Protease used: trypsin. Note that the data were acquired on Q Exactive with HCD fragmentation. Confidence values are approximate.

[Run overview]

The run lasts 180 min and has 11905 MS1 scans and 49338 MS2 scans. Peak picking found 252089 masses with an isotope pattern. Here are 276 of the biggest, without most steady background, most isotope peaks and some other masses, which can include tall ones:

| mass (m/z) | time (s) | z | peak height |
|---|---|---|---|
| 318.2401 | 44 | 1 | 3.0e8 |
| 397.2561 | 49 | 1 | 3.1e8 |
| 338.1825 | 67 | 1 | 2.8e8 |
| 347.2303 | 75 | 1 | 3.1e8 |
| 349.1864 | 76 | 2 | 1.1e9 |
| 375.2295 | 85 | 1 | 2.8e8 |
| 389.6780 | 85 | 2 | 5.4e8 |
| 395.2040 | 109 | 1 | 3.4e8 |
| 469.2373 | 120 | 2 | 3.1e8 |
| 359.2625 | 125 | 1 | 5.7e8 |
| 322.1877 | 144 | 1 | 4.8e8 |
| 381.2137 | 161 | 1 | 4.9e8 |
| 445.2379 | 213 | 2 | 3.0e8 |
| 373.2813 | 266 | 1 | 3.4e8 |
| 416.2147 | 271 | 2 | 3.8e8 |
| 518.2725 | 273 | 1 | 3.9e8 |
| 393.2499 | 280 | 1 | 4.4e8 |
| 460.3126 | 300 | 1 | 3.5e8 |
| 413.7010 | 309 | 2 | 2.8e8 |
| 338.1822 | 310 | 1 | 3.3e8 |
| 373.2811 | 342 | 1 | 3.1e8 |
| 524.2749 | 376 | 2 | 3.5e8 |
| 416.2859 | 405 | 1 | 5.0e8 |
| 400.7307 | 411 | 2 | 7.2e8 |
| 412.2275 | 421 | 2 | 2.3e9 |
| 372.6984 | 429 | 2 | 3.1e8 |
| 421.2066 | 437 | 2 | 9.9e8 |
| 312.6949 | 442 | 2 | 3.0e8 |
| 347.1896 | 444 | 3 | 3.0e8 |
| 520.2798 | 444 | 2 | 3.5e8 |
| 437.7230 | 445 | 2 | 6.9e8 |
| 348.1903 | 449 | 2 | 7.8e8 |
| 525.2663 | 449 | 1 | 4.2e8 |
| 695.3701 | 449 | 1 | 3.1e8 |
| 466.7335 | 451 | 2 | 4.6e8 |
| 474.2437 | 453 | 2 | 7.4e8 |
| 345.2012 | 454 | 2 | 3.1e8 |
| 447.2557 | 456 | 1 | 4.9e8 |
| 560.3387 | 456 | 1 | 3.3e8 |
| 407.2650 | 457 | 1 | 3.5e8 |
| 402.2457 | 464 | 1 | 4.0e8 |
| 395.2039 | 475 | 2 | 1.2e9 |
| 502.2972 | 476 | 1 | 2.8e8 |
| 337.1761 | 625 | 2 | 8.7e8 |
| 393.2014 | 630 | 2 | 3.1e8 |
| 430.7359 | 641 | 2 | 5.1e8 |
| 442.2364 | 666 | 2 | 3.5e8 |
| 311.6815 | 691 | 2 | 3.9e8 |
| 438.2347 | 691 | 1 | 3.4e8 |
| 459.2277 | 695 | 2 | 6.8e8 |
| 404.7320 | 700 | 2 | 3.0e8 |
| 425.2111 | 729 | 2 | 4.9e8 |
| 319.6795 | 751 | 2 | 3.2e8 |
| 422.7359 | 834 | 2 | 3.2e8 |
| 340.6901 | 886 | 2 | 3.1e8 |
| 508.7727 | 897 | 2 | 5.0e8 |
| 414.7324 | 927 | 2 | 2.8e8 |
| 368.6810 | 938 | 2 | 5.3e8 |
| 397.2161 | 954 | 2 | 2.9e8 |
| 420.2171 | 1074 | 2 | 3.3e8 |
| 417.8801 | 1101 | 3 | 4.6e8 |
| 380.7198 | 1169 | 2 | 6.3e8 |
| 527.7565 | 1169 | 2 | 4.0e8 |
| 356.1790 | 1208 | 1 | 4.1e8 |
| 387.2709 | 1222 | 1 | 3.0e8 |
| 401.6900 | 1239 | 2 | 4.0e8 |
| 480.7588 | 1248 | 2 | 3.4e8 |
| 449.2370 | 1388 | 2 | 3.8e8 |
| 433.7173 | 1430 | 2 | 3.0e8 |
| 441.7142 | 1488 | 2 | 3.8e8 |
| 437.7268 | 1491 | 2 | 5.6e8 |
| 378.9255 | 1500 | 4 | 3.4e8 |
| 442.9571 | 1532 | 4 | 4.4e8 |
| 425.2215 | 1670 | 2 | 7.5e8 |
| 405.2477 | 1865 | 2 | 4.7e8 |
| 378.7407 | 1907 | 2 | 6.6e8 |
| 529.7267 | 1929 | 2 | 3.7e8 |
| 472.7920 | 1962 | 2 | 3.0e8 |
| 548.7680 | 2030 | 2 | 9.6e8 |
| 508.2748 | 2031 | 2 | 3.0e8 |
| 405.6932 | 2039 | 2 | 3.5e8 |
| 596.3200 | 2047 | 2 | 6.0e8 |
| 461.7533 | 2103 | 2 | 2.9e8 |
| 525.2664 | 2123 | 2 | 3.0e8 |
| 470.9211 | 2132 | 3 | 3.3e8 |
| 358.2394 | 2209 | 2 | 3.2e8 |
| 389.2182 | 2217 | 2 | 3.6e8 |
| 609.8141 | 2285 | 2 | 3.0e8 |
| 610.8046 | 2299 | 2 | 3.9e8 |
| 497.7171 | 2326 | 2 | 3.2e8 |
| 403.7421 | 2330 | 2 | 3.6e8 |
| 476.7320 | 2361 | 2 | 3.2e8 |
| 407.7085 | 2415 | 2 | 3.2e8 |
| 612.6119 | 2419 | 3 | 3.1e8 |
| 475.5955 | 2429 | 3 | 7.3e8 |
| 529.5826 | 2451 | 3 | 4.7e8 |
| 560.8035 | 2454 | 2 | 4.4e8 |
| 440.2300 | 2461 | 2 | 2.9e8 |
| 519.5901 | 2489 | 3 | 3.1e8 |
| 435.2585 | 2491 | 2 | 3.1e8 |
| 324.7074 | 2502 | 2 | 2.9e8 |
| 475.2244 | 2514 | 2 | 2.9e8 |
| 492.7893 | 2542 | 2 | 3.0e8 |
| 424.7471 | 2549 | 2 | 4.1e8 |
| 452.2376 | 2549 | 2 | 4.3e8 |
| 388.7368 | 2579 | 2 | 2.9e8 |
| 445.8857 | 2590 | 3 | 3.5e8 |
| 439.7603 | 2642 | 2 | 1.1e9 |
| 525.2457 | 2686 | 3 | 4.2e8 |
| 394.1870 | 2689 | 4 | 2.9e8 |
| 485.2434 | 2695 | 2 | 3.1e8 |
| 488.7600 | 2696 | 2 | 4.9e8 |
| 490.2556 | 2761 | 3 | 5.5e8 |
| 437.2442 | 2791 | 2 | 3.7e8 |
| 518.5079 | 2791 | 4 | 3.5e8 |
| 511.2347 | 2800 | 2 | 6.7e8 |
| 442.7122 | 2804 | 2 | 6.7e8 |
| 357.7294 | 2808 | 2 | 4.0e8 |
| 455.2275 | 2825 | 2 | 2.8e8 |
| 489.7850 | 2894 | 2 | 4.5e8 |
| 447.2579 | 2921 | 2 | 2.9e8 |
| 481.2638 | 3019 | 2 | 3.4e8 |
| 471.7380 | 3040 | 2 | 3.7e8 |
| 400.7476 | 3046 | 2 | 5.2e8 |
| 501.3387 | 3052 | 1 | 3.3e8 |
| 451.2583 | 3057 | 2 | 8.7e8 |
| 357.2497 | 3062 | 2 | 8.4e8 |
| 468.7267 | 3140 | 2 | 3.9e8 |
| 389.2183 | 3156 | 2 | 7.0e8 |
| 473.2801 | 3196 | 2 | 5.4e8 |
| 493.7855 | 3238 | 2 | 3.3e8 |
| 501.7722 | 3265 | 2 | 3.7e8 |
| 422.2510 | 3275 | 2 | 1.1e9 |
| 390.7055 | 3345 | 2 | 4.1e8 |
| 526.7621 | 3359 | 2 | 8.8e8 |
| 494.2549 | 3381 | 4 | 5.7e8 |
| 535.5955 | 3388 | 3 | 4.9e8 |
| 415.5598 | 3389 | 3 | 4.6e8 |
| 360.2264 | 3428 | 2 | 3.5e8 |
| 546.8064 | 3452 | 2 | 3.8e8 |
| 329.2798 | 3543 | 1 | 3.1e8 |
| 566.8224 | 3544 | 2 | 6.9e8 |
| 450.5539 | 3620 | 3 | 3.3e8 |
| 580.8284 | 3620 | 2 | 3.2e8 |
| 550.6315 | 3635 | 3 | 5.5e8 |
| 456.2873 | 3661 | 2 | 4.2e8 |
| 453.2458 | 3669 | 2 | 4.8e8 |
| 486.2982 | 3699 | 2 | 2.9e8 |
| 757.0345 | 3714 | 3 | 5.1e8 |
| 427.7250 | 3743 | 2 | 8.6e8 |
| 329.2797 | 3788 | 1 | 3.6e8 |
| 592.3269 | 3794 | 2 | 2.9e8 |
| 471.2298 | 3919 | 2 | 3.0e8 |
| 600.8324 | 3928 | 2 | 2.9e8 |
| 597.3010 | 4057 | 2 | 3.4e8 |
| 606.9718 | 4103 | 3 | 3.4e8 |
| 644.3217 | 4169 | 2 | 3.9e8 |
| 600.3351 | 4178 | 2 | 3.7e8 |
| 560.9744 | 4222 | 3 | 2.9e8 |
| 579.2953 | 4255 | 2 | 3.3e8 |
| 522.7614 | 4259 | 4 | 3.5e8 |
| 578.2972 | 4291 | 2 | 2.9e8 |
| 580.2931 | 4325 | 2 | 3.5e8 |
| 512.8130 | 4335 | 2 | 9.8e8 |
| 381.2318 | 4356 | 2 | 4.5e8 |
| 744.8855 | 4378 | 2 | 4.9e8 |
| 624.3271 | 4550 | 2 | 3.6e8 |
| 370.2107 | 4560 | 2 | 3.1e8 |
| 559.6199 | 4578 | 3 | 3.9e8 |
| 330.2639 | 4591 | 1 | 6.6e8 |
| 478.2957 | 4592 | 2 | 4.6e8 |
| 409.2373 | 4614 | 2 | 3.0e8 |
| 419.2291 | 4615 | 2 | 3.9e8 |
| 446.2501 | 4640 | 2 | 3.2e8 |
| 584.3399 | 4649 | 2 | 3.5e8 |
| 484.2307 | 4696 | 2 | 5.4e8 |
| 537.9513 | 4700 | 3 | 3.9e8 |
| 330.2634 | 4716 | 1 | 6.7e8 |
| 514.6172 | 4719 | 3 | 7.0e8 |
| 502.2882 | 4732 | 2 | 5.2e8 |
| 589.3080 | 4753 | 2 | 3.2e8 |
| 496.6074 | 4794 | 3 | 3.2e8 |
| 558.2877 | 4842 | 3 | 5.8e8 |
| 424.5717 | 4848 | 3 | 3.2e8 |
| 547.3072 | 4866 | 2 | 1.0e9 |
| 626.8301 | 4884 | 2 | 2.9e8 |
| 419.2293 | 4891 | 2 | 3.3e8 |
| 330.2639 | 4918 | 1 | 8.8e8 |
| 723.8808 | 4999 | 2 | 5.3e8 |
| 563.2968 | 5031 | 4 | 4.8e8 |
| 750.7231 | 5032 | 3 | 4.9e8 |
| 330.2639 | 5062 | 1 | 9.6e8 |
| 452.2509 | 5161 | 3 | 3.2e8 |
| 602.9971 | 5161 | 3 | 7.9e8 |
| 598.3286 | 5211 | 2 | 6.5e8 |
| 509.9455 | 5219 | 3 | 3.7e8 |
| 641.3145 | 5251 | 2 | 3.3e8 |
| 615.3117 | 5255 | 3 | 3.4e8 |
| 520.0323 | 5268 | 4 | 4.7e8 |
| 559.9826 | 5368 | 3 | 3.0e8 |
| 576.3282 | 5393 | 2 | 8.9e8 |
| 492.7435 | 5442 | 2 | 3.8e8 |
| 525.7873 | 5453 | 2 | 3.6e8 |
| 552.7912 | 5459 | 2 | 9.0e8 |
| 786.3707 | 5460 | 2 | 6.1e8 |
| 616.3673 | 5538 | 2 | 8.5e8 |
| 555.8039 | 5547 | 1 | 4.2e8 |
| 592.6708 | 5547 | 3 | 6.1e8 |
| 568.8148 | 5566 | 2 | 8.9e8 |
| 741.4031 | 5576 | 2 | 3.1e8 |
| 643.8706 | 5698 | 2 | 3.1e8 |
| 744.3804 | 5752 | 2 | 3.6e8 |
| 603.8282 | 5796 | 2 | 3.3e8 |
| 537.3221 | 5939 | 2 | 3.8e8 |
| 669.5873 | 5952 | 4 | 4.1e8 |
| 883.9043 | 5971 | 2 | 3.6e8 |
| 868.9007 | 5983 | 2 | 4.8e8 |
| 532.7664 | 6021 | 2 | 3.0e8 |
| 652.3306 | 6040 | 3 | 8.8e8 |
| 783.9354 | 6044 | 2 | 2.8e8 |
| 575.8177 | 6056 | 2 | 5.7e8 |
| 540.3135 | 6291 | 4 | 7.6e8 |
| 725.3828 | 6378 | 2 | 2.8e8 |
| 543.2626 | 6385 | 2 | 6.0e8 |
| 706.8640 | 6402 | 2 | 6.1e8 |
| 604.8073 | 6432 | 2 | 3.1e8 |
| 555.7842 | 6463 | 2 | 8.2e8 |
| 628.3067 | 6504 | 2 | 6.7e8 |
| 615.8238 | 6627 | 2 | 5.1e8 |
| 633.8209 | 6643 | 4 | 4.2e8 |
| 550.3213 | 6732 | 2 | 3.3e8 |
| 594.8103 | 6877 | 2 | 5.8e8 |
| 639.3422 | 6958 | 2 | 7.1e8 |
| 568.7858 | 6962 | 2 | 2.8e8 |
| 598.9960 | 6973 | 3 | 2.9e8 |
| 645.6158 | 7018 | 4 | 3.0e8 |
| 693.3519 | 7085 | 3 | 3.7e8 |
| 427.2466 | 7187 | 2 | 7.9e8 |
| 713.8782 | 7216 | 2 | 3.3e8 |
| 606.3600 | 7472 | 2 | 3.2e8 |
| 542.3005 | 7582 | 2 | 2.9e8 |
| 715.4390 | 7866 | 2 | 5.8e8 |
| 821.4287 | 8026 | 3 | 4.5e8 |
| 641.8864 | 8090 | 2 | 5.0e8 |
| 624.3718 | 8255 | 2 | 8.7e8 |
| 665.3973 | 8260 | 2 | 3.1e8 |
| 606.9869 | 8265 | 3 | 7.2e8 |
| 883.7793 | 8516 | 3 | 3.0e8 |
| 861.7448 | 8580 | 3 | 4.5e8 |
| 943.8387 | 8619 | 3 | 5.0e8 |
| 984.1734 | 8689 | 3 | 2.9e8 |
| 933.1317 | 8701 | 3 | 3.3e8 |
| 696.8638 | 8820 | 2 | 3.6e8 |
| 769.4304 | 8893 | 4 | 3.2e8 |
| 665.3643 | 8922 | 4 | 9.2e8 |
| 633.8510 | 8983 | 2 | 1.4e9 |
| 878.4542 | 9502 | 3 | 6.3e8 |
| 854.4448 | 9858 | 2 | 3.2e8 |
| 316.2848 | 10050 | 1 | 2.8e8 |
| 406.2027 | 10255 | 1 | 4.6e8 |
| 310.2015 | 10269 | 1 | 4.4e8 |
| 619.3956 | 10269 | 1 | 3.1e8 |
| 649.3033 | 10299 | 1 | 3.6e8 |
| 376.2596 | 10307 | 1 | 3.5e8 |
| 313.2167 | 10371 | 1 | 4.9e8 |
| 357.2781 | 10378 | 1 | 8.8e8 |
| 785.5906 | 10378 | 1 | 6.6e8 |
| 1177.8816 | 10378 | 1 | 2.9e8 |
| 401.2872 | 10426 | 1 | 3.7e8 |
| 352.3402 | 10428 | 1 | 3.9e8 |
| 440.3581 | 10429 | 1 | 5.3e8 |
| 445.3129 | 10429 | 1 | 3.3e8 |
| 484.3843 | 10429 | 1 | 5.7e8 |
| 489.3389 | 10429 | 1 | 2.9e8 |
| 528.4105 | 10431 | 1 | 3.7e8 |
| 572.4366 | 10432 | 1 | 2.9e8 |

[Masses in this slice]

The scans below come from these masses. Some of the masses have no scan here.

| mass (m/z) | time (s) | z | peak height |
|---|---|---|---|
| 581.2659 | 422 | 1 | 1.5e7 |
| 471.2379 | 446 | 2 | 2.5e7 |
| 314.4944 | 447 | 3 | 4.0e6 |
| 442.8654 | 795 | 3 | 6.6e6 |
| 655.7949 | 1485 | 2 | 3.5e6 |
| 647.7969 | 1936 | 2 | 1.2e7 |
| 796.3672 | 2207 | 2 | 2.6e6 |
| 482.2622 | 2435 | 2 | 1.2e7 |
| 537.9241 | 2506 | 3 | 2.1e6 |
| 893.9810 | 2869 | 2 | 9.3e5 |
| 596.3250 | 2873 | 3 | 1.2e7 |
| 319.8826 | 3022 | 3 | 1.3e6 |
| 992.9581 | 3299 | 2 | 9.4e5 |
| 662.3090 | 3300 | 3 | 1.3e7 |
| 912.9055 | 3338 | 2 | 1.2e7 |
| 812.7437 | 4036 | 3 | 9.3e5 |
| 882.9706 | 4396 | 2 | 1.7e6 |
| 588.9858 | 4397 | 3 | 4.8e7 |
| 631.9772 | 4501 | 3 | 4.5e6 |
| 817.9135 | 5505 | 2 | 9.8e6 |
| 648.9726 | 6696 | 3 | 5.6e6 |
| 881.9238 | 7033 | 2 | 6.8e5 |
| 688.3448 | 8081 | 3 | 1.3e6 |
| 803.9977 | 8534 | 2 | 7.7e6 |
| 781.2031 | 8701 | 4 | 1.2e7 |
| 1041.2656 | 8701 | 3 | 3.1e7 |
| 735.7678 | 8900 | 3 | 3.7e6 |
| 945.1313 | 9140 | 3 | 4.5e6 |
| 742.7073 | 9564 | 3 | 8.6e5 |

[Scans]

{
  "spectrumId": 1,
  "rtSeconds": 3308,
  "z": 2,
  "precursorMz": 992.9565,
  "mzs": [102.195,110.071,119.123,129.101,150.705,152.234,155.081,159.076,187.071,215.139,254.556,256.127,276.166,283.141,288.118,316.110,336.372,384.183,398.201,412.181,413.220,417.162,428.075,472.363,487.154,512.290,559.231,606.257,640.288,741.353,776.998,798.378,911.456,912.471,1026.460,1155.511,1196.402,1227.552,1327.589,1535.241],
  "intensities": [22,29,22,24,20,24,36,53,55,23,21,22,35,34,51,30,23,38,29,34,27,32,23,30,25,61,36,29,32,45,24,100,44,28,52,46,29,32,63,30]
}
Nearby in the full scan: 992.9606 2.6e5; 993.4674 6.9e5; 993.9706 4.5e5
Shortlist:
* AATGEEVTAEDLGGGDVHTR	90%
Marked peaks: 798.378 [y8]; 1327.589 [y13]; 512.290 [y4]; 288.118 [TGE internal]; 1155.511 [y11]; 741.353 [y7]; 911.456 [y9]; 559.231 [b6]; 276.166 [y2]; 283.141 [b4-H2O]; 412.181 [b5-H2O]; 640.288 [b7-H2O]; 316.110 [GEE internal]; 110.071 [immonium H]; 413.220 [y3]

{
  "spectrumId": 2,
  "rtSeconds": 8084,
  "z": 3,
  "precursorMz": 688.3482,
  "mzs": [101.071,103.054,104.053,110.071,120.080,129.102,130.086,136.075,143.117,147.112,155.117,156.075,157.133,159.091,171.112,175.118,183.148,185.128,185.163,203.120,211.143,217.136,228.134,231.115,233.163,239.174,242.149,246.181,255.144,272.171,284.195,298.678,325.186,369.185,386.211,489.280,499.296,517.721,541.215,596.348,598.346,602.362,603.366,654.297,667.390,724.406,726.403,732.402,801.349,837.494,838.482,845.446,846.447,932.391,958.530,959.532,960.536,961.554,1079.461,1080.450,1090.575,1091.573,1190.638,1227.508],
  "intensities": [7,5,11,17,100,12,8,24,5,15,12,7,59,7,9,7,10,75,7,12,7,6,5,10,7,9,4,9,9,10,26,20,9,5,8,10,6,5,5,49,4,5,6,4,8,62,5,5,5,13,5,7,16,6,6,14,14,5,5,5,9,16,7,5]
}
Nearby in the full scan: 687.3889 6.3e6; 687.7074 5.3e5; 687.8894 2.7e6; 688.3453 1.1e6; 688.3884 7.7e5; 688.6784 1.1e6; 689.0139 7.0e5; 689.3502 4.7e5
Shortlist:
* MTGNHIYDFFLGAPLNPR	99%
Marked peaks: 120.080 [immonium F]; 724.406 [y7]; 596.348 [y5]; 136.075 [immonium Y]; 298.678 [y5++]; 110.071 [immonium H]; 837.494 [y8]; 104.053 [immonium M]; 183.148 [PL-CO internal]; 272.171 [y2]; 325.186 [PLN internal]; 171.112 [LG internal]; 255.144 [y2-NH3]; 386.211 [y3]; 667.390 [y6]; 175.118 [y1]; 211.143 [PL internal]; 932.391 [b8]; 499.296 [y4]; 1079.461 [b9]; 369.185 [y3-NH3]; 143.117 [LG-CO internal]; 541.215 [b5]; 228.134 [LN internal]; 242.149 [LGA internal]; 654.297 [b6]
Another precursor seems to contribute: ALVMLNELGWVK [z=2] - 147.112 [y1]; 185.128 [b2]; 246.181 [y2]; 284.195 [b3]; 489.280 [y4]; 602.362 [y5]; 845.446 [y7]; 958.530 [y8]

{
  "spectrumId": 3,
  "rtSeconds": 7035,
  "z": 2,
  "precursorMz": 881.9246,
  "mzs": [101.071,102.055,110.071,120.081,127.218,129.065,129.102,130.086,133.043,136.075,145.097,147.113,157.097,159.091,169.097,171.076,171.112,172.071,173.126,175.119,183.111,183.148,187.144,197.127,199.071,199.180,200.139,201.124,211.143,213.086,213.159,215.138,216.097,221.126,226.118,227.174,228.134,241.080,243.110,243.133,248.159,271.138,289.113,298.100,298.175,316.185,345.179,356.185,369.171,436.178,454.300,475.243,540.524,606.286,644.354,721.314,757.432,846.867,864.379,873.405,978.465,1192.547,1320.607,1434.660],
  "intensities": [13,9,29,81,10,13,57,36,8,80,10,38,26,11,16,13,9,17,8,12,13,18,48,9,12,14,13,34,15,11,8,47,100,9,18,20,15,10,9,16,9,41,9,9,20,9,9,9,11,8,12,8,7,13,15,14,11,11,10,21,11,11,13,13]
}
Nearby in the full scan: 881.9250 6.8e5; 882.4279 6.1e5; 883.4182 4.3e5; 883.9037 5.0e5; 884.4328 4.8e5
Shortlist:
* TNINGAMNLIDAC[+57.0215]IDK	90%
Marked peaks: 216.097 [b2]; 129.102 [y1-H2O]; 147.113 [y1]; 130.086 [y1-NH3]; 873.405 [precursor-NH3++]; 721.314 [y6]; 606.286 [y5]; 1434.660 [y13]; 1320.607 [y12]; 199.071 [b2-NH3]; 1192.547 [y10]; 133.043 [immonium C(cam)]

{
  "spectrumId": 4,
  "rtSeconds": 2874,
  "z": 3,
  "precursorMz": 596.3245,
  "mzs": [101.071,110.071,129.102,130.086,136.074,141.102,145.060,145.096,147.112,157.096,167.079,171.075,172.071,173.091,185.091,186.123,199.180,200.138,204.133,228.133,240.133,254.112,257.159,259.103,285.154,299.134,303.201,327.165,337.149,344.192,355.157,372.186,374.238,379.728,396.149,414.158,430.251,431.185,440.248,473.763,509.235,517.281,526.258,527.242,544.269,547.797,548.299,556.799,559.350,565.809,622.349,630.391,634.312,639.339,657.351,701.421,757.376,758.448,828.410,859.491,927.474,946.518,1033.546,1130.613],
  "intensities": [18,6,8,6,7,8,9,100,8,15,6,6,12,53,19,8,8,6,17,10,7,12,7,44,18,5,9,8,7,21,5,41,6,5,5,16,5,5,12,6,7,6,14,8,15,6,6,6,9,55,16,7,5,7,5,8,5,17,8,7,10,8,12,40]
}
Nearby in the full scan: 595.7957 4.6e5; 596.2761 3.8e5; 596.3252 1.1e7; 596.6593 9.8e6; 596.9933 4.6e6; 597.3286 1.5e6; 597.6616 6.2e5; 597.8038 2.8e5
Shortlist:
* TASGNIIPSSTGAAK[+57.0215]AVGK	90%
Marked peaks: 145.096 [a2]; 565.809 [y12++]; 173.091 [b2]; 259.103 [SGN internal]; 372.186 [SGNI internal]; 1130.613 [y12]; 185.091 [PS internal]; 285.154 [GNI internal]; 758.448 [y8]; 204.133 [y2]; 414.158 [b5-NH3]; 622.349 [y13++]; 157.096 [VG internal]; 544.269 [b6]; 526.258 [b6-H2O]; 1033.546 [y11]; 172.071 [GN internal]; 228.133 [NI internal]; 303.201 [y3]; 559.350 [y5]; 145.060 [SG internal]; 129.102 [y1-H2O]; 946.518 [y10]; 147.112 [y1]; 527.242 [b6-NH3]; 186.123 [y2-H2O]; 701.421 [y7]; 257.159 [AK[+57.0215] internal]; 859.491 [y9]; 639.339 [b7-H2O]; 630.391 [y6]; 200.138 [NI-CO internal]; 556.799 [y12-H2O++]; 473.763 [y10++]; 374.238 [y4]; 167.079 [PS-H2O internal]; 517.281 [y11++]; 130.086 [y1-NH3]; 431.185 [b5]; 657.351 [b7]; 430.251 [y9++]; 379.728 [y8++]; 299.134 [b4-H2O]

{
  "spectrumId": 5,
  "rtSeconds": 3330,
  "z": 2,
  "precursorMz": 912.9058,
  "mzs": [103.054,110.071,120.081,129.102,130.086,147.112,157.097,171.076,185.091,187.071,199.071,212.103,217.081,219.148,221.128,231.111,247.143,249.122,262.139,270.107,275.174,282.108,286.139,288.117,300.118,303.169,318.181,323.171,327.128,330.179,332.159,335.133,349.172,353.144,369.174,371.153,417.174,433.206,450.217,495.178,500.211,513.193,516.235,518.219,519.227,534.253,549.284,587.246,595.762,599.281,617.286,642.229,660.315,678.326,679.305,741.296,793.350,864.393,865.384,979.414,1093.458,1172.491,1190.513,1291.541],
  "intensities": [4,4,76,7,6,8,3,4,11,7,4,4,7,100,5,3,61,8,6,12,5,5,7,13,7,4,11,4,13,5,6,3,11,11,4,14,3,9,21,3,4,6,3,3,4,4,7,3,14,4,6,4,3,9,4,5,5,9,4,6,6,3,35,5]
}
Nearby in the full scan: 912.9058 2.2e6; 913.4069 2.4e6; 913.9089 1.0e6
Shortlist:
* FVADTTPNDADEVTSDK	99%
Marked peaks: 219.148 [a2]; 120.081 [immonium F]; 247.143 [b2]; 1190.513 [y11]; 450.217 [y4]; 595.762 [y11++]; 288.117 [ADT internal]; 327.128 [PND internal]; 270.107 [ADT-H2O internal]; 318.181 [b3]; 349.172 [y3]; 864.393 [y8]; 678.326 [y6]; 433.206 [b4]; 147.112 [y1]; 187.071 [AD internal]; 549.284 [y5]; 286.139 [VAD internal]; 217.081 [DT internal]; 129.102 [y1-H2O]; 513.193 [PNDAD internal]; 617.286 [b6-H2O]; 979.414 [y9]; 130.086 [y1-NH3]; 1093.458 [y10]; 262.139 [y2]; 1291.541 [y12]; 793.350 [y7]; 212.103 [PN internal]; 199.071 [DT-H2O internal]; 642.229 [PNDADE internal]; 534.253 [b5]; 516.235 [b5-H2O]; 1172.491 [y11-H2O]; 660.315 [y6-H2O]; 587.246 [y11-NH3++]

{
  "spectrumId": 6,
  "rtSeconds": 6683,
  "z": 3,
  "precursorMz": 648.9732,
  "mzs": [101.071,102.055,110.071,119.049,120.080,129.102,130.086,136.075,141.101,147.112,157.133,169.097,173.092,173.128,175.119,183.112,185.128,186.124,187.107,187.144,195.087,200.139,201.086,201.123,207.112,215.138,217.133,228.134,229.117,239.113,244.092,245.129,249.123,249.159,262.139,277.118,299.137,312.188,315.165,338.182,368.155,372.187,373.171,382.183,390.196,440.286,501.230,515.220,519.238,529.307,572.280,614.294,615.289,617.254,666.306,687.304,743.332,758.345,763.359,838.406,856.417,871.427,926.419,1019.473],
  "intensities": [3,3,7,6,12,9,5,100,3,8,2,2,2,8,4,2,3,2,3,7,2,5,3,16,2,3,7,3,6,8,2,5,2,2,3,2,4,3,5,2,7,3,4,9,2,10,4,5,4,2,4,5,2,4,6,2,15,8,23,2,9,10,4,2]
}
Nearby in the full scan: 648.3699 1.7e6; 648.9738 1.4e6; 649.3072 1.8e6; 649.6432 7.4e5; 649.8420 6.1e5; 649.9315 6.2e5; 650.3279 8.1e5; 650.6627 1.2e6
Shortlist:
* THEFVEIYYPFEQDK	99%
Marked peaks: 136.075 [immonium Y]; 763.359 [y6]; 201.123 [VE-CO internal]; 743.332 [b6]; 120.080 [immonium F]; 129.102 [y1-H2O]; 856.417 [b7]; 382.183 [y6++]; 239.113 [b2]; 147.112 [y1]; 217.133 [PF-CO internal]; 368.155 [b3]; 110.071 [immonium H]; 229.117 [VE internal]; 666.306 [y5]; 614.294 [b5]; 515.220 [b4]; 130.086 [y1-NH3]; 245.129 [PF internal]; 926.419 [y7]; 617.254 [PFEQD internal]; 373.171 [y3-NH3]; 501.230 [y4-H2O]; 519.238 [y4]; 101.071 [immonium Q]; 262.139 [y2]; 102.055 [immonium E]; 372.187 [y3-H2O]; 390.196 [y3]; 1019.473 [b8]; 838.406 [b7-H2O]; 244.092 [QD internal]; 615.289 [y14+++]; 277.118 [EF internal]; 249.123 [EF-CO internal]

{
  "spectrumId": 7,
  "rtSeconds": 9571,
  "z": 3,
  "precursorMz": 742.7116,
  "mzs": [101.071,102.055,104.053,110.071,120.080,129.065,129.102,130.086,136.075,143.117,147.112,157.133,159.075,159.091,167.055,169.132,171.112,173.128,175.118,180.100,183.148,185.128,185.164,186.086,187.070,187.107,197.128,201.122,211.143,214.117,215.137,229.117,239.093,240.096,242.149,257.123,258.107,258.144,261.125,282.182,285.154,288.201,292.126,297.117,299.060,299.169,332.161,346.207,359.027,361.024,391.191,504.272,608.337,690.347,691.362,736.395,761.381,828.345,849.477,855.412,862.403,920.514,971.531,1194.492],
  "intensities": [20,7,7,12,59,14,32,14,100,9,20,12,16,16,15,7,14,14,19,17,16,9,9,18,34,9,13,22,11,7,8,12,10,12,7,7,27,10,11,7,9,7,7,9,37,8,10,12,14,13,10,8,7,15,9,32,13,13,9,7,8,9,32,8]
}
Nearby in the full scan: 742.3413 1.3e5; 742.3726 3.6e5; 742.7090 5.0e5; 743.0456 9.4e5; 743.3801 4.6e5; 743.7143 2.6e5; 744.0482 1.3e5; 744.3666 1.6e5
Shortlist:
* LM[+15.9949]AYFADIGQQPLAWLSER at M+1	95%
Marked peaks: 136.075 [immonium Y]; 120.080 [immonium F]; 971.531 [y8]; 101.071 [immonium Q]; 175.118 [y1]; 159.091 [immonium W]; 690.347 [y5]; 197.128 [b2-CH4SO]; 761.381 [y6]; 828.345 [b7]; 261.125 [b2]; 332.161 [b3]; 391.191 [y3]; 504.272 [y4]; 299.169 [IGQ internal]; 102.055 [immonium E]; 104.053 [immonium M]; 282.182 [PLA internal]

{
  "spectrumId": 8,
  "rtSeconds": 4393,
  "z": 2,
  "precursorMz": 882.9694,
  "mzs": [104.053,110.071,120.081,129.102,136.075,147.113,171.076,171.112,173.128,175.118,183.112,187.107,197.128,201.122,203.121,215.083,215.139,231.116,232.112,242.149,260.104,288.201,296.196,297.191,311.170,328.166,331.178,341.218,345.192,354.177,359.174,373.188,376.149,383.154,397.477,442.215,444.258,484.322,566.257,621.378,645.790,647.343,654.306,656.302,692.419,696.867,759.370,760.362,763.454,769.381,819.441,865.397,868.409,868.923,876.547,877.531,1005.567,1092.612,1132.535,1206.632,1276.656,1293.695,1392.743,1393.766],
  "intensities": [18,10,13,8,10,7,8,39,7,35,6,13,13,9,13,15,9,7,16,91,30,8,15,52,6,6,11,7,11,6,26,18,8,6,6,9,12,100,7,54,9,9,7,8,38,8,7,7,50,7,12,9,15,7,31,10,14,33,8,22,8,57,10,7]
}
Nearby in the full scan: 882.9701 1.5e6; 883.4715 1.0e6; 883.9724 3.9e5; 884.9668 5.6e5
Shortlist:
* IGAMVSNSELAAHPVIR	99%
Marked peaks: 484.322 [y4]; 242.149 [b3]; 1293.695 [y12]; 621.378 [y5]; 763.454 [y7]; 171.112 [b2]; 692.419 [y6]; 175.118 [y1]; 1092.612 [y10]; 876.547 [y8]; 260.104 [GAM internal]; 359.174 [GAMV internal]; 373.188 [b4]; 104.053 [immonium M]; 1005.567 [y9]; 203.121 [MV-CO internal]; 197.128 [PV internal]; 187.107 [VS internal]; 345.192 [a4]; 110.071 [immonium H]; 1392.743 [y13]; 647.343 [y12++]; 656.302 [b7-NH3]; 1276.656 [y12-NH3]; 288.201 [y2]; 760.362 [b8]; 231.116 [MV internal]

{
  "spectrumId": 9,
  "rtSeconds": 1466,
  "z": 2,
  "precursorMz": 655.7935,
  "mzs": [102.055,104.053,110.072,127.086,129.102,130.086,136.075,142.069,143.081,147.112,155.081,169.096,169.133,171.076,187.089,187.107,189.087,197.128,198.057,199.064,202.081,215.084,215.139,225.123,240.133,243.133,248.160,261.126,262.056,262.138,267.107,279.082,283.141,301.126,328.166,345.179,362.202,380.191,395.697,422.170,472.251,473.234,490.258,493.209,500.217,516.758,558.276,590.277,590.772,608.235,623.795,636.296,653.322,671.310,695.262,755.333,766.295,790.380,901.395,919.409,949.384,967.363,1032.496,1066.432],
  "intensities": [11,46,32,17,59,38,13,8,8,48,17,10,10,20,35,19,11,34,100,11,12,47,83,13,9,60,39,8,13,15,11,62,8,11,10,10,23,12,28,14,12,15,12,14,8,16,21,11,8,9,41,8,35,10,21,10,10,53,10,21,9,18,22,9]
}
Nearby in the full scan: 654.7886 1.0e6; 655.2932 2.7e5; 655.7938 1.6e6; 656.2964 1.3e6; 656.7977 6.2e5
Shortlist:
* MM[+15.9949]LEHYQNTK	95%
Marked peaks: 279.082 [b2]; 129.102 [y1-H2O]; 790.380 [y6]; 147.112 [y1]; 215.084 [b2-CH4SO]; 104.053 [immonium M]; 623.795 [precursor-CH4SO++]; 248.160 [y2]; 130.086 [y1-NH3]; 653.322 [y5]; 110.072 [immonium H]; 395.697 [y6++]; 362.202 [y3]; 1032.496 [y8]; 558.276 [y9-CH4SO++]; 919.409 [y7]; 516.758 [y8++]; 473.234 [y4-NH3]; 136.075 [immonium Y]; 490.258 [y4]; 380.191 [LEH internal]; 472.251 [y4-H2O]; 102.055 [immonium E]; 590.277 [y9++]; 328.166 [b3-CH4SO]; 901.395 [y7-H2O]; 345.179 [y3-NH3]; 949.384 [b7]; 636.296 [y5-NH3]

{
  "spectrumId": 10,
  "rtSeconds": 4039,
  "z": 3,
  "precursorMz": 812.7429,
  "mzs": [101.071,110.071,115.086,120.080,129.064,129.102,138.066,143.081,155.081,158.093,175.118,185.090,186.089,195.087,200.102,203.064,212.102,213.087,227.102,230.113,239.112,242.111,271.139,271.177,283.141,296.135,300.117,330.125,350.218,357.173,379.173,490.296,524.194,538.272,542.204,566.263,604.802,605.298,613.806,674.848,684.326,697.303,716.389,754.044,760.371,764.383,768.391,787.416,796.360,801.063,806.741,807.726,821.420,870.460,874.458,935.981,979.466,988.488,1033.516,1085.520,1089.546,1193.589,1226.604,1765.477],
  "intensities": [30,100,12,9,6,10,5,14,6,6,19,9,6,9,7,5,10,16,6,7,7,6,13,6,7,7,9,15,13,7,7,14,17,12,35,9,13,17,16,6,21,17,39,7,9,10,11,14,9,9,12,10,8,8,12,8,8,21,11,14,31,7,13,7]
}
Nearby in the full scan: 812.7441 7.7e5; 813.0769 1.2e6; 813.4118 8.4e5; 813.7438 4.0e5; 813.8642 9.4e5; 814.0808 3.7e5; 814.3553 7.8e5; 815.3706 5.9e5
Shortlist:
* AAQTGHMVLSTLHTNSAPETLTR	99%
Marked peaks: 110.071 [immonium H]; 716.389 [y6]; 1089.546 [y10]; 101.071 [immonium Q]; 988.488 [y9]; 175.118 [y1]; 697.303 [b7]; 605.298 [y11-NH3++]; 613.806 [y11++]; 143.081 [b2]; 787.416 [y7]; 490.296 [y4]; 271.139 [b3]; 604.802 [y11-H2O++]; 1226.604 [y11]; 115.086 [a2]; 874.458 [y8]; 538.272 [a6]; 806.741 [precursor-H2O+++]; 212.102 [QT-H2O internal]; 764.383 [y14++]; 195.087 [GH internal]; 566.263 [b6]; 870.460 [y16++]; 935.981 [y17++]; 979.466 [b10-NH3]; 230.113 [QT internal]; 1193.589 [b12-NH3]; 296.135 [TGH internal]; 239.112 [HT internal]; 200.102 [AQ internal]; 158.093 [y1-NH3]; 227.102 [PE internal]

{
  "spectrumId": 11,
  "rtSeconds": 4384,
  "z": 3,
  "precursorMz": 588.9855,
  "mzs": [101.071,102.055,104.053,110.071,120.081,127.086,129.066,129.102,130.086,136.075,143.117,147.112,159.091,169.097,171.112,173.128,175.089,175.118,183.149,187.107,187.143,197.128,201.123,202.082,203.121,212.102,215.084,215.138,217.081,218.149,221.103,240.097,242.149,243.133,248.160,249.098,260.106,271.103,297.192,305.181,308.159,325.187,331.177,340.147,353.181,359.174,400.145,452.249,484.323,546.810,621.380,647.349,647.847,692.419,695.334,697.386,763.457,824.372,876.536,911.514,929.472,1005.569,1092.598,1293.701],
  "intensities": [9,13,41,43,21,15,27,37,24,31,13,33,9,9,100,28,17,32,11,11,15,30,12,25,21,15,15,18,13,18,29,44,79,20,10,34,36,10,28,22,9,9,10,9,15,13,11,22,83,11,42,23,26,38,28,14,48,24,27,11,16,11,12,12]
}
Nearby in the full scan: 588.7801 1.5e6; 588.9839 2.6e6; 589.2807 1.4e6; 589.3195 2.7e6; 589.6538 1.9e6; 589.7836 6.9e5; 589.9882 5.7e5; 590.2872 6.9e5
Same neutral mass as scan 8, in a different charge state and at about the same time. Shared peaks include scan 8's y5, y6, y7, y8, y9, y10, y12 and y12++.
Shortlist:
* IGAMVSNSELAAHPVIR	99%
Marked peaks: 171.112 [b2]; 484.323 [y4]; 242.149 [b3]; 763.457 [y7]; 110.071 [immonium H]; 621.380 [y5]; 104.053 [immonium M]; 692.419 [y6]; 260.106 [GAM internal]; 175.118 [y1]; 876.536 [y8]; 647.847 [y12++ isotope]; 647.349 [y12++]; 359.174 [GAMV internal]; 143.117 [a2]; 102.055 [immonium E]; 1293.701 [y12]; 1092.598 [y10]; 1005.569 [y9]; 546.810 [y10++]

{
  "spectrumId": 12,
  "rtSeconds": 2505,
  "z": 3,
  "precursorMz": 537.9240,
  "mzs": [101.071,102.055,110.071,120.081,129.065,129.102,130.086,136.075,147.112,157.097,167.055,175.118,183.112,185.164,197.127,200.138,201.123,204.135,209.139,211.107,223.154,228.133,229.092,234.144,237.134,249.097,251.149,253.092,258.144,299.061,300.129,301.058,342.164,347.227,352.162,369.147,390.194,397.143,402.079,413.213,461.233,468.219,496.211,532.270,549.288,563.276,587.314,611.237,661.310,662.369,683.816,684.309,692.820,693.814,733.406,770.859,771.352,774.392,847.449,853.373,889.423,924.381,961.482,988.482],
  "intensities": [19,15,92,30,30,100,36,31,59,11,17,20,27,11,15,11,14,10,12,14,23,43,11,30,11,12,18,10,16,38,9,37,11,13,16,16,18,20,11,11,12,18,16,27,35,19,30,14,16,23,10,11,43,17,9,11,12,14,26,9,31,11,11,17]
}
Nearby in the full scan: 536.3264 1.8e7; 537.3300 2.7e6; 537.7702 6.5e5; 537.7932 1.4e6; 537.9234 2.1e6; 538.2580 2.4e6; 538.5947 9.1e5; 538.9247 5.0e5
Shortlist: unassigned

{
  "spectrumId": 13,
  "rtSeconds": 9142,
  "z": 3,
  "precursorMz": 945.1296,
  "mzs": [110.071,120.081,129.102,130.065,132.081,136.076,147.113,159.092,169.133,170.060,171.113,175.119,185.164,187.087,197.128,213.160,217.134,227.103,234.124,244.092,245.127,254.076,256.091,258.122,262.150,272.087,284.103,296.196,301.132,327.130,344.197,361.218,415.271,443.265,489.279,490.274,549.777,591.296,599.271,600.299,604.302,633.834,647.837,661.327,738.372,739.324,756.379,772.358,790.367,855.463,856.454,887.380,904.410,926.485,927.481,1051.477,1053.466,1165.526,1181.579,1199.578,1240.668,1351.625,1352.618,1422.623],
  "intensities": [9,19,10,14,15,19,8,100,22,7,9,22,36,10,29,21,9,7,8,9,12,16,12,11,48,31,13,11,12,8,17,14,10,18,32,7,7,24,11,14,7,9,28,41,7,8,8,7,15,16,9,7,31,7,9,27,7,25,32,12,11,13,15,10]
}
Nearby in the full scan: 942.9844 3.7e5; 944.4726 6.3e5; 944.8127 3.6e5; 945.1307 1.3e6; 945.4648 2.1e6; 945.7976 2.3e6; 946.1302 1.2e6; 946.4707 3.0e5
Shortlist:
* VPVFPESVADGTIVAWNFNEGDQVSR	99%
Marked peaks: 159.092 [immonium W]; 262.150 [y2]; 661.327 [y6]; 185.164 [IV-CO internal]; 489.279 [y4]; 1181.579 [b12-H2O]; 904.410 [y8]; 197.128 [b2]; 1051.477 [y9]; 1165.526 [y10]; 169.133 [a2]; 175.119 [y1]; 213.160 [IV internal]; 120.081 [immonium F]; 443.265 [b4]; 344.197 [y3-NH3]; 855.463 [b8]; 790.367 [y7]; 361.218 [y3]; 1199.578 [b12]; 245.127 [y2-NH3]; 258.122 [AW internal]; 296.196 [b3]; 1422.623 [y12]; 415.271 [a4]; 244.092 [NE internal]; 171.113 [VA internal]; 756.379 [b7]; 604.302 [y5]; 227.103 [PE internal]; 887.380 [y8-NH3]; 926.485 [b9]; 738.372 [b7-H2O]; 772.358 [y7-H2O]

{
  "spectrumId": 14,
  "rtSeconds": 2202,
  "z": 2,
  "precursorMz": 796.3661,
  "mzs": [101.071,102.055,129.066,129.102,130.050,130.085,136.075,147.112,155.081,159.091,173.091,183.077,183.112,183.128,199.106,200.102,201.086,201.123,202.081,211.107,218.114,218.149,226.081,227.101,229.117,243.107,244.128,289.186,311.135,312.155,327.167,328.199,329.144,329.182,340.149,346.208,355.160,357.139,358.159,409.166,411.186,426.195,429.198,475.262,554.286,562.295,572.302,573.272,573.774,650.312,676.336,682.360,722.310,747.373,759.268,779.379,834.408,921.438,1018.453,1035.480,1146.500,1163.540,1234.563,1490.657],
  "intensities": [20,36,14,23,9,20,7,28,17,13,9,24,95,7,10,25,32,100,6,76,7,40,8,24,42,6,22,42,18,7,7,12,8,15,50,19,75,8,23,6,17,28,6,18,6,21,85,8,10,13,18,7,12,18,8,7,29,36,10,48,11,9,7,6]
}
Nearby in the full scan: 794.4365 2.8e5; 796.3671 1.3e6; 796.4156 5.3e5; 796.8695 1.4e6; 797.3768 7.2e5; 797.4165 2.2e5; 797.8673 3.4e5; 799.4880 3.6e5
Shortlist: not identified

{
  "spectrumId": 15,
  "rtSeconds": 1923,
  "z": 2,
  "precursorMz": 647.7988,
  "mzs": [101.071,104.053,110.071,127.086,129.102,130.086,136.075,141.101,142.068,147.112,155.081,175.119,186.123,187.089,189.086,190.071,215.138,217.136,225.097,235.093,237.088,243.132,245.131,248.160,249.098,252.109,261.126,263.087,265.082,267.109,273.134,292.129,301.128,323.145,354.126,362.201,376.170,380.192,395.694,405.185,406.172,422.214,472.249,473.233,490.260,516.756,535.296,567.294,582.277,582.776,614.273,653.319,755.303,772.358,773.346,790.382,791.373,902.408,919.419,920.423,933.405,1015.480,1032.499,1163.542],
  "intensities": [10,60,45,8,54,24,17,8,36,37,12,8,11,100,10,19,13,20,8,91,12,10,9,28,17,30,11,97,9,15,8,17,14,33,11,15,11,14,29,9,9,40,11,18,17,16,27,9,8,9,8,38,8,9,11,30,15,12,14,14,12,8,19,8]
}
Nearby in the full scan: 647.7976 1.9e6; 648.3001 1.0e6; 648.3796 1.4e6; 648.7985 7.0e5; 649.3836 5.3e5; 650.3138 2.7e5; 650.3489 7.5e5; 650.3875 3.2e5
Compared with scan 9, the neutral mass is about 15.99 Da lighter. Recurring here: that scan's y3, y4, y5, y6, y6++, y7, y8 and y8++. Shifted by that mass, divided by the ion's charge: scan 9's b2 to 263.087, y9++ to 582.277.
Shortlist:
* MMLEHYQNTK	99%
Marked peaks: 263.087 [b2]; 235.093 [a2]; 104.053 [immonium M]; 129.102 [y1-H2O]; 110.071 [immonium H]; 653.319 [y5]; 147.112 [y1]; 790.382 [y6]; 395.694 [y6++]; 248.160 [y2]; 130.086 [y1-NH3]; 217.136 [ML-CO internal]; 1032.499 [y8]; 473.233 [y4-NH3]; 249.098 [EH-H2O internal]; 292.129 [YQ internal]; 136.075 [immonium Y]; 490.260 [y4]; 516.756 [y8++]; 362.201 [y3]; 267.109 [EH internal]; 920.423 [y7 isotope]; 919.419 [y7]; 301.128 [HY internal]; 380.192 [LEH internal]; 215.138 [LE-CO internal]; 902.408 [y7-NH3]; 376.170 [b3]; 472.249 [y4-H2O]; 773.346 [y6-NH3]; 243.132 [LE internal]; 101.071 [immonium Q]; 582.776 [y9++ isotope]; 406.172 [YQN internal]; 245.131 [ML internal]; 1015.480 [y8-NH3]; 273.134 [HY-CO internal]; 1163.542 [y9]; 582.277 [y9++]

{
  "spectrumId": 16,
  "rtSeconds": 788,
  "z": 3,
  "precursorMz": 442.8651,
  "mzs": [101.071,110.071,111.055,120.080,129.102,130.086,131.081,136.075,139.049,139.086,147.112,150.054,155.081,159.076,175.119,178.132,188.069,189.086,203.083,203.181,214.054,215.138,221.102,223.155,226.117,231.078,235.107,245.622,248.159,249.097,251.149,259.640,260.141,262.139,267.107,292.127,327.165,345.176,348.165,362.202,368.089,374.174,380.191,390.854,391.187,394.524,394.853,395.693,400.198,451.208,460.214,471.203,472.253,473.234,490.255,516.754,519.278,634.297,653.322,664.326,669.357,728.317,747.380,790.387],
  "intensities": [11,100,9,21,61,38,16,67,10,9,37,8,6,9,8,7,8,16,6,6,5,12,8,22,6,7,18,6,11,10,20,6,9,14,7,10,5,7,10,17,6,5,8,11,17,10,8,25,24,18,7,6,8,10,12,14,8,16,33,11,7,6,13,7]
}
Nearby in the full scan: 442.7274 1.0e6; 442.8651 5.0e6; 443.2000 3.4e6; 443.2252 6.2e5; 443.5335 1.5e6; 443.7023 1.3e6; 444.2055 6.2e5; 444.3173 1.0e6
Relative to scan 9, the neutral mass is about 16.00 Da heavier. Shared peaks include that scan's y1, y2, y3, y4, y5, y6, y6++ and y8++.
Shortlist:
* M[+15.9949]M[+15.9949]LEHYQNTK	99%
Marked peaks: 110.071 [immonium H]; 136.075 [immonium Y]; 129.102 [y1-H2O]; 130.086 [y1-NH3]; 147.112 [y1]; 653.322 [y5]; 395.693 [y6++]; 451.208 [y7-H2O++]; 362.202 [y3]; 516.754 [y8++]; 490.255 [y4]; 248.159 [y2]; 101.071 [immonium Q]; 292.127 [YQ internal]; 473.234 [y4-NH3]; 249.097 [EH-H2O internal]; 380.191 [LEH internal]; 472.253 [y4-H2O]; 267.107 [EH internal]; 460.214 [y7++]; 231.078 [b2-CH4SO]; 790.387 [y6]; 345.176 [y3-NH3]; 327.165 [y5++]

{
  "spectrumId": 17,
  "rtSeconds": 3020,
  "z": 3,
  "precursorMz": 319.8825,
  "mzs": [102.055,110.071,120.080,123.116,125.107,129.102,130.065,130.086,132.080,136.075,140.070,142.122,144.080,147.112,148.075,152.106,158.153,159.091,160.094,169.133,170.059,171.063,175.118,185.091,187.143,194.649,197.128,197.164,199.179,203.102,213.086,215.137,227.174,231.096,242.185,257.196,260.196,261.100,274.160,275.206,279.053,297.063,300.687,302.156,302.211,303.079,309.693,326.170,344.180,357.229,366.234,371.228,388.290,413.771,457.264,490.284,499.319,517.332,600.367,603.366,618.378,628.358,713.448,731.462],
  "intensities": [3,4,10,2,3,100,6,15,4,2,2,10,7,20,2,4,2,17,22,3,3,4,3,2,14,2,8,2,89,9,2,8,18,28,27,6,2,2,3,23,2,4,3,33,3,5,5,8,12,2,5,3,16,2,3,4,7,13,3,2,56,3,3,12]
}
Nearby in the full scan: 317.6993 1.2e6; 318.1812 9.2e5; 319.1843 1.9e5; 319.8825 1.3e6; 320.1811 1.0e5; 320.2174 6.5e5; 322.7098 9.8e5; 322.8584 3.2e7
Shortlist:
* ILIETLKK	90%
* IIIETLKK	5%
The sequence fits with Ile and with Leu.
Marked peaks under the best match: 129.102 [y1-H2O]; 199.179 [a2]; 618.378 [y5]; 275.206 [y2]; 147.112 [y1]; 227.174 [b2]; 388.290 [y3]; 130.086 [y1-NH3]; 344.180 [IET internal]; 731.462 [y6]; 326.170 [IET-H2O internal]; 257.196 [y2-H2O]; 366.234 [y6++]; 309.693 [y5++]; 713.448 [y6-H2O]; 300.687 [y5-H2O++]; 102.055 [immonium E]; 457.264 [LIET internal]; 600.367 [y5-H2O]; 357.229 [y6-H2O++]; 194.649 [y3++]; 413.771 [y7-H2O++]

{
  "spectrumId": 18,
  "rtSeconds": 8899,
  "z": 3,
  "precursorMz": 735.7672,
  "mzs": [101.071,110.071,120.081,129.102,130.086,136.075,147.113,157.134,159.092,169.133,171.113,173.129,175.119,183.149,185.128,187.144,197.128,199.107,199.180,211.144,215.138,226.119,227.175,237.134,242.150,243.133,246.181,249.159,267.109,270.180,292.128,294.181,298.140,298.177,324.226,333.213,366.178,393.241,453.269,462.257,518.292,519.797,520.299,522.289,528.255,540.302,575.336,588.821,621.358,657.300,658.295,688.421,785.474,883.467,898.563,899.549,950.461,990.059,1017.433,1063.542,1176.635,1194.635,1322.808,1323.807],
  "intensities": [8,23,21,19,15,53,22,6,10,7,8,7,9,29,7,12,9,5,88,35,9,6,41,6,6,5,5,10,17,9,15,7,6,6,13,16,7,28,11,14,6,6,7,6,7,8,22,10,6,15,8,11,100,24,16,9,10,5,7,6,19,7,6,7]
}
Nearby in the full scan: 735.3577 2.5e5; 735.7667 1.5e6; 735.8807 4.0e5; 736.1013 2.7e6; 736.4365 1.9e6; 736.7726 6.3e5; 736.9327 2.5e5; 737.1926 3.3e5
Shortlist:
* IIYQVHEPLTILPLLESVK	99%
Marked peaks: 785.474 [y7]; 199.180 [a2]; 136.075 [immonium Y]; 227.175 [b2]; 211.144 [PL internal]; 183.149 [PL-CO internal]; 393.241 [y7++]; 883.467 [b7]; 110.071 [immonium H]; 147.113 [y1]; 575.336 [y5]; 1176.635 [b10-H2O]; 129.102 [y1-H2O]; 267.109 [HE internal]; 333.213 [y3]; 898.563 [y8]; 292.128 [YQ internal]; 130.086 [y1-NH3]; 462.257 [y4]; 324.226 [ILP internal]; 187.144 [LT-CO internal]; 453.269 [PLLE internal]; 688.421 [y6]; 588.821 [b10-H2O++]; 215.138 [LT internal]; 197.128 [LT-H2O internal]; 540.302 [PLLES internal]; 101.071 [immonium Q]; 1194.635 [b10]; 366.178 [VHE internal]; 1323.807 [y12 isotope]; 528.255 [YQVH internal]; 1322.808 [y12]; 237.134 [VH internal]; 518.292 [b4]; 243.133 [LE internal]; 990.059 [y17++]; 246.181 [y2]

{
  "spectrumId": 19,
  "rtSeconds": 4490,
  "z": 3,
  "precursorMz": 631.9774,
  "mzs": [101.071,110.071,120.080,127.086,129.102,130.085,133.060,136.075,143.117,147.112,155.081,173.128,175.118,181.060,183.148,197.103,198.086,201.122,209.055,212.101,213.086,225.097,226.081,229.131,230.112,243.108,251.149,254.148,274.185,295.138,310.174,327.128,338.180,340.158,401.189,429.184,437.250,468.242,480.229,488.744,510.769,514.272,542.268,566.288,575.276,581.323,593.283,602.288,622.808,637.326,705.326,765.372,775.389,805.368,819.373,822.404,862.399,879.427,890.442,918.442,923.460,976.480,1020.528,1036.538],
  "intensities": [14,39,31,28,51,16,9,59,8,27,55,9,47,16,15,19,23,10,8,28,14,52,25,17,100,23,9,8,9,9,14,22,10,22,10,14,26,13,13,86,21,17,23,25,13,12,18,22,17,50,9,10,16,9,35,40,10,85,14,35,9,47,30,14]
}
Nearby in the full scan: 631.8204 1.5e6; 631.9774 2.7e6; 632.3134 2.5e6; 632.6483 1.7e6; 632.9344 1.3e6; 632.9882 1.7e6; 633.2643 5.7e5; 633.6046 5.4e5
Shortlist:
* GFSHLYGGVPGGQAEYVR	99%
Marked peaks: 488.744 [y9++]; 879.427 [y8]; 136.075 [immonium Y]; 155.081 [PG internal]; 225.097 [SH internal]; 637.326 [y5]; 175.118 [y1]; 976.480 [y9]; 822.404 [y7]; 110.071 [immonium H]; 918.442 [b9]; 819.373 [b8]; 120.080 [immonium F]; 127.086 [PG-CO internal]; 212.101 [PGG internal]; 437.250 [y3]; 566.288 [y4]; 243.108 [GGQ internal]; 542.268 [b5]; 340.158 [PGGQ internal]; 197.103 [SH-CO internal]; 514.272 [a5]; 101.071 [immonium Q]; 890.442 [a9]; 429.184 [b4]; 480.229 [y9-NH3++]; 862.399 [y8-NH3]; 338.180 [SHL internal]; 401.189 [b8-H2O++]; 274.185 [y2]; 251.149 [HL internal]; 705.326 [b6]; 254.148 [GVP internal]

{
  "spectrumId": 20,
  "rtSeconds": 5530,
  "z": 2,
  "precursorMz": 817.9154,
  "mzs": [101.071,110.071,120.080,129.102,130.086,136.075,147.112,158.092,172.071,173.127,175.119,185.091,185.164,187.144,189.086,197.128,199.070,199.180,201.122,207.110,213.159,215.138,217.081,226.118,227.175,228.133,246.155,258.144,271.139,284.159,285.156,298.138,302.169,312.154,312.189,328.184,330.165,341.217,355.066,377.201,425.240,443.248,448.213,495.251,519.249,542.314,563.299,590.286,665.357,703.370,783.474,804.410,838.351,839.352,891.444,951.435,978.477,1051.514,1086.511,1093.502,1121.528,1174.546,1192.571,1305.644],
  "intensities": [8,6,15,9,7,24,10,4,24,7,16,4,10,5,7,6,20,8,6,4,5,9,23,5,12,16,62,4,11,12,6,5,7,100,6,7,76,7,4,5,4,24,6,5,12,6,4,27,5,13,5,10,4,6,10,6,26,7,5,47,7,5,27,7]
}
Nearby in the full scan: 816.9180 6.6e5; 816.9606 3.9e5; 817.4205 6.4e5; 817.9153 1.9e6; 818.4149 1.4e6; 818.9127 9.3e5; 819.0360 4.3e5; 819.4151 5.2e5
Shortlist:
* DTLLVDSSTIAASDAR	99%
Marked peaks: 312.154 [b3-H2O]; 330.165 [b3]; 246.155 [y2]; 1093.502 [y11]; 590.286 [y6]; 1192.571 [y12]; 978.477 [y10]; 443.248 [b4]; 217.081 [b2]; 199.070 [b2-H2O]; 175.119 [y1]; 703.370 [y7]; 227.175 [LL internal]; 519.249 [y5]; 891.444 [y9]; 804.410 [y8]; 185.164 [LV-CO internal]; 215.138 [TL internal]; 199.180 [LL-CO internal]; 328.184 [LVD internal]; 302.169 [a3]; 189.086 [a2]; 1305.644 [y13]; 197.128 [TL-H2O internal]; 448.213 [y4]; 542.314 [b5]; 213.159 [LV internal]; 187.144 [TL-CO internal]; 158.092 [y1-NH3]; 425.240 [b4-H2O]

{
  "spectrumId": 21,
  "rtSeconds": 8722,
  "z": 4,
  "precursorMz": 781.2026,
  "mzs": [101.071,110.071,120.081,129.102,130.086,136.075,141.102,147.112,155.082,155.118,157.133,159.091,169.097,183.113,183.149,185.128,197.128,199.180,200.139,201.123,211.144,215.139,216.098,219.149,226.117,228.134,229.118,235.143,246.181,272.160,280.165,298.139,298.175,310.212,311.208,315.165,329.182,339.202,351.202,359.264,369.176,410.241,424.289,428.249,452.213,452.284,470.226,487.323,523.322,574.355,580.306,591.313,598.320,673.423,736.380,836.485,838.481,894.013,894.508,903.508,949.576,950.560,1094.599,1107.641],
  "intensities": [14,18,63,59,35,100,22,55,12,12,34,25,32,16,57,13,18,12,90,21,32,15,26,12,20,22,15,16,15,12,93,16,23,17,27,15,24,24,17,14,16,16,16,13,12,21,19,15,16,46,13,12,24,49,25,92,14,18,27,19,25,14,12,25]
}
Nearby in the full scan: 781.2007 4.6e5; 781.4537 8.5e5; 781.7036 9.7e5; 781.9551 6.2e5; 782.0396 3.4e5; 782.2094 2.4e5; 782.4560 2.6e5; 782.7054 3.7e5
Shortlist:
* IGPALATGNTVVLKPAEATPLSALYVSQLVK	90%
Marked peaks: 136.075 [immonium Y]; 280.165 [PLS-H2O internal]; 836.485 [y7]; 129.102 [y1-H2O]; 147.112 [y1]; 673.423 [y6]; 574.355 [y5]; 130.086 [y1-NH3]; 311.208 [a4]; 949.576 [y8]; 1107.641 [y10]; 329.182 [SQL internal]; 339.202 [b4]; 298.175 [PLS internal]; 452.284 [b5]; 226.117 [GPA internal]; 470.226 [PAEAT internal]; 523.322 [b6]; 298.139 [PAE internal]; 369.176 [PAEA internal]; 424.289 [a5]; 246.181 [y2]; 487.323 [y4]; 315.165 [NTV internal]; 101.071 [immonium Q]; 359.264 [y3]; 428.249 [VSQL internal]; 272.160 [LSA internal]

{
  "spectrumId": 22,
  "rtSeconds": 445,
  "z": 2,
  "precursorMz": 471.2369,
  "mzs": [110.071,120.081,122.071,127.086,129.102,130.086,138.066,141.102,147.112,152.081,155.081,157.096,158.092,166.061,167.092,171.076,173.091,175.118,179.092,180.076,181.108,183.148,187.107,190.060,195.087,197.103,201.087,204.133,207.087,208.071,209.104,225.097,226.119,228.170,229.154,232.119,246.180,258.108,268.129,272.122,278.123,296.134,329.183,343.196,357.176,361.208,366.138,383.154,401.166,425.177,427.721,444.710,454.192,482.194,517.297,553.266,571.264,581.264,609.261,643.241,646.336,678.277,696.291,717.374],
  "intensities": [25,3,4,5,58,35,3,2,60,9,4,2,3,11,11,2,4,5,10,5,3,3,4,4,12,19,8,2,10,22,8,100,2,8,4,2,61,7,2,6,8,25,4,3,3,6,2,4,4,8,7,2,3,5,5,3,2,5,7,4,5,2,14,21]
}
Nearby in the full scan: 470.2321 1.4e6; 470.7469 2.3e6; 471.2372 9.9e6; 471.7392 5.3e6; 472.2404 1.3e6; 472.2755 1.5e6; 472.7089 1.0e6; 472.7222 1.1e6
Shortlist:
* SHAEGVDVK	99%
Marked peaks: 225.097 [b2]; 246.180 [y2]; 147.112 [y1]; 129.102 [y1-H2O]; 130.086 [y1-NH3]; 296.134 [b3]; 110.071 [immonium H]; 717.374 [y7]; 197.103 [a2]; 696.291 [b7]; 207.087 [b2-H2O]; 425.177 [b4]; 209.104 [HA internal]; 201.087 [AE internal]; 278.123 [b3-H2O]; 228.170 [y2-H2O]; 427.721 [y8++]; 258.108 [AEG internal]; 272.122 [GVD internal]; 361.208 [y3]; 517.297 [y5]; 646.336 [y6]; 482.194 [b5]; 581.264 [b6]; 229.154 [y2-NH3]; 173.091 [AE-CO internal]; 401.166 [EGVD internal]; 357.176 [AEGV internal]; 181.108 [HA-CO internal]; 343.196 [y3-H2O]; 157.096 [GV internal]; 678.277 [b7-H2O]

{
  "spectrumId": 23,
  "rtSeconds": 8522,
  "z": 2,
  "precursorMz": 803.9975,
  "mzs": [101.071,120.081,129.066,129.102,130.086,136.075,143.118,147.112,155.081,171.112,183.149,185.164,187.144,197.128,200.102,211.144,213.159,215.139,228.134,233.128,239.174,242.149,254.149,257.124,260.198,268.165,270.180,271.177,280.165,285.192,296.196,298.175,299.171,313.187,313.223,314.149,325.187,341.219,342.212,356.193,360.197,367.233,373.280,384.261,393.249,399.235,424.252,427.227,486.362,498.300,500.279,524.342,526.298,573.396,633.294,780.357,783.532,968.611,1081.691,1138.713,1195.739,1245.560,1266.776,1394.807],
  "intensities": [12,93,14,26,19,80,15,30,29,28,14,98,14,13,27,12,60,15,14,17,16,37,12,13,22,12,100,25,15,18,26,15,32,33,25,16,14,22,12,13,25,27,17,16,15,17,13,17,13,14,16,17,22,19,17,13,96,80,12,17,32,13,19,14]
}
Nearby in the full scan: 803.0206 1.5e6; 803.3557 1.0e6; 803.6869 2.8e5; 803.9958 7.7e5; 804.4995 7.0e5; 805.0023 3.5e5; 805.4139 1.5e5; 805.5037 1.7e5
Shortlist:
* KAALGGLLIGFMATLK at M+3	40%
Marked peaks: 120.081 [immonium F]; 147.112 [y1]; 367.233 [b4-NH3]; 129.102 [y1-H2O]; 271.177 [b3]; 260.198 [y2]; 130.086 [y1-NH3]; 384.261 [b4]; 498.300 [b6]; 424.252 [b5-NH3]; 254.149 [b3-NH3]

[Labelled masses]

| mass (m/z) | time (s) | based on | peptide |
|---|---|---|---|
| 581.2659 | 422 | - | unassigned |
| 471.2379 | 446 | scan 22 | SHAEGVDVK |
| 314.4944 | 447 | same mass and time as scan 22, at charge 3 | SHAEGVDVK |
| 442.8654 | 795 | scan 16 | M[+15.9949]M[+15.9949]LEHYQNTK |
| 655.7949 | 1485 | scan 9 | MM[+15.9949]LEHYQNTK |
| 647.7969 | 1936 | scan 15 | MMLEHYQNTK |
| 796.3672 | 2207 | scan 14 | unassigned |
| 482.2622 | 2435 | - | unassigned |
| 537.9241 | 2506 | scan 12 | unassigned |
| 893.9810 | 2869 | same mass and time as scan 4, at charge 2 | TASGNIIPSSTGAAK[+57.0215]AVGK |
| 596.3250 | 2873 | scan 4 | TASGNIIPSSTGAAK[+57.0215]AVGK |
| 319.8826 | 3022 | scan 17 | ILIETLKK |
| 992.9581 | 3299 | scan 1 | AATGEEVTAEDLGGGDVHTR |
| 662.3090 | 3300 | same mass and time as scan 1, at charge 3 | AATGEEVTAEDLGGGDVHTR |
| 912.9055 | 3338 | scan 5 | FVADTTPNDADEVTSDK |
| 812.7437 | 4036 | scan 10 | AAQTGHMVLSTLHTNSAPETLTR |
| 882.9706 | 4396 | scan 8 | IGAMVSNSELAAHPVIR |
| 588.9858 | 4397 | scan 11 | IGAMVSNSELAAHPVIR |
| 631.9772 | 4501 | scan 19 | GFSHLYGGVPGGQAEYVR |
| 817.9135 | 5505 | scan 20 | DTLLVDSSTIAASDAR |
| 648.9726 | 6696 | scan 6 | THEFVEIYYPFEQDK |
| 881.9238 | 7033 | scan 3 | TNINGAMNLIDAC[+57.0215]IDK |
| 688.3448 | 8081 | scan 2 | MTGNHIYDFFLGAPLNPR |
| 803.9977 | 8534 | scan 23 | KAALGGLLIGFMATLK at M+3 (only a guess) |
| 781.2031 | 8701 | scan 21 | IGPALATGNTVVLKPAEATPLSALYVSQLVK |
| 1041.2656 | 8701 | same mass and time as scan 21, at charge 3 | IGPALATGNTVVLKPAEATPLSALYVSQLVK |
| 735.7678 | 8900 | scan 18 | IIYQVHEPLTILPLLESVK |
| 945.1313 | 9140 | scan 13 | VPVFPESVADGTIVAWNFNEGDQVSR |
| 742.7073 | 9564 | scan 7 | LM[+15.9949]AYFADIGQQPLAWLSER at M+1 |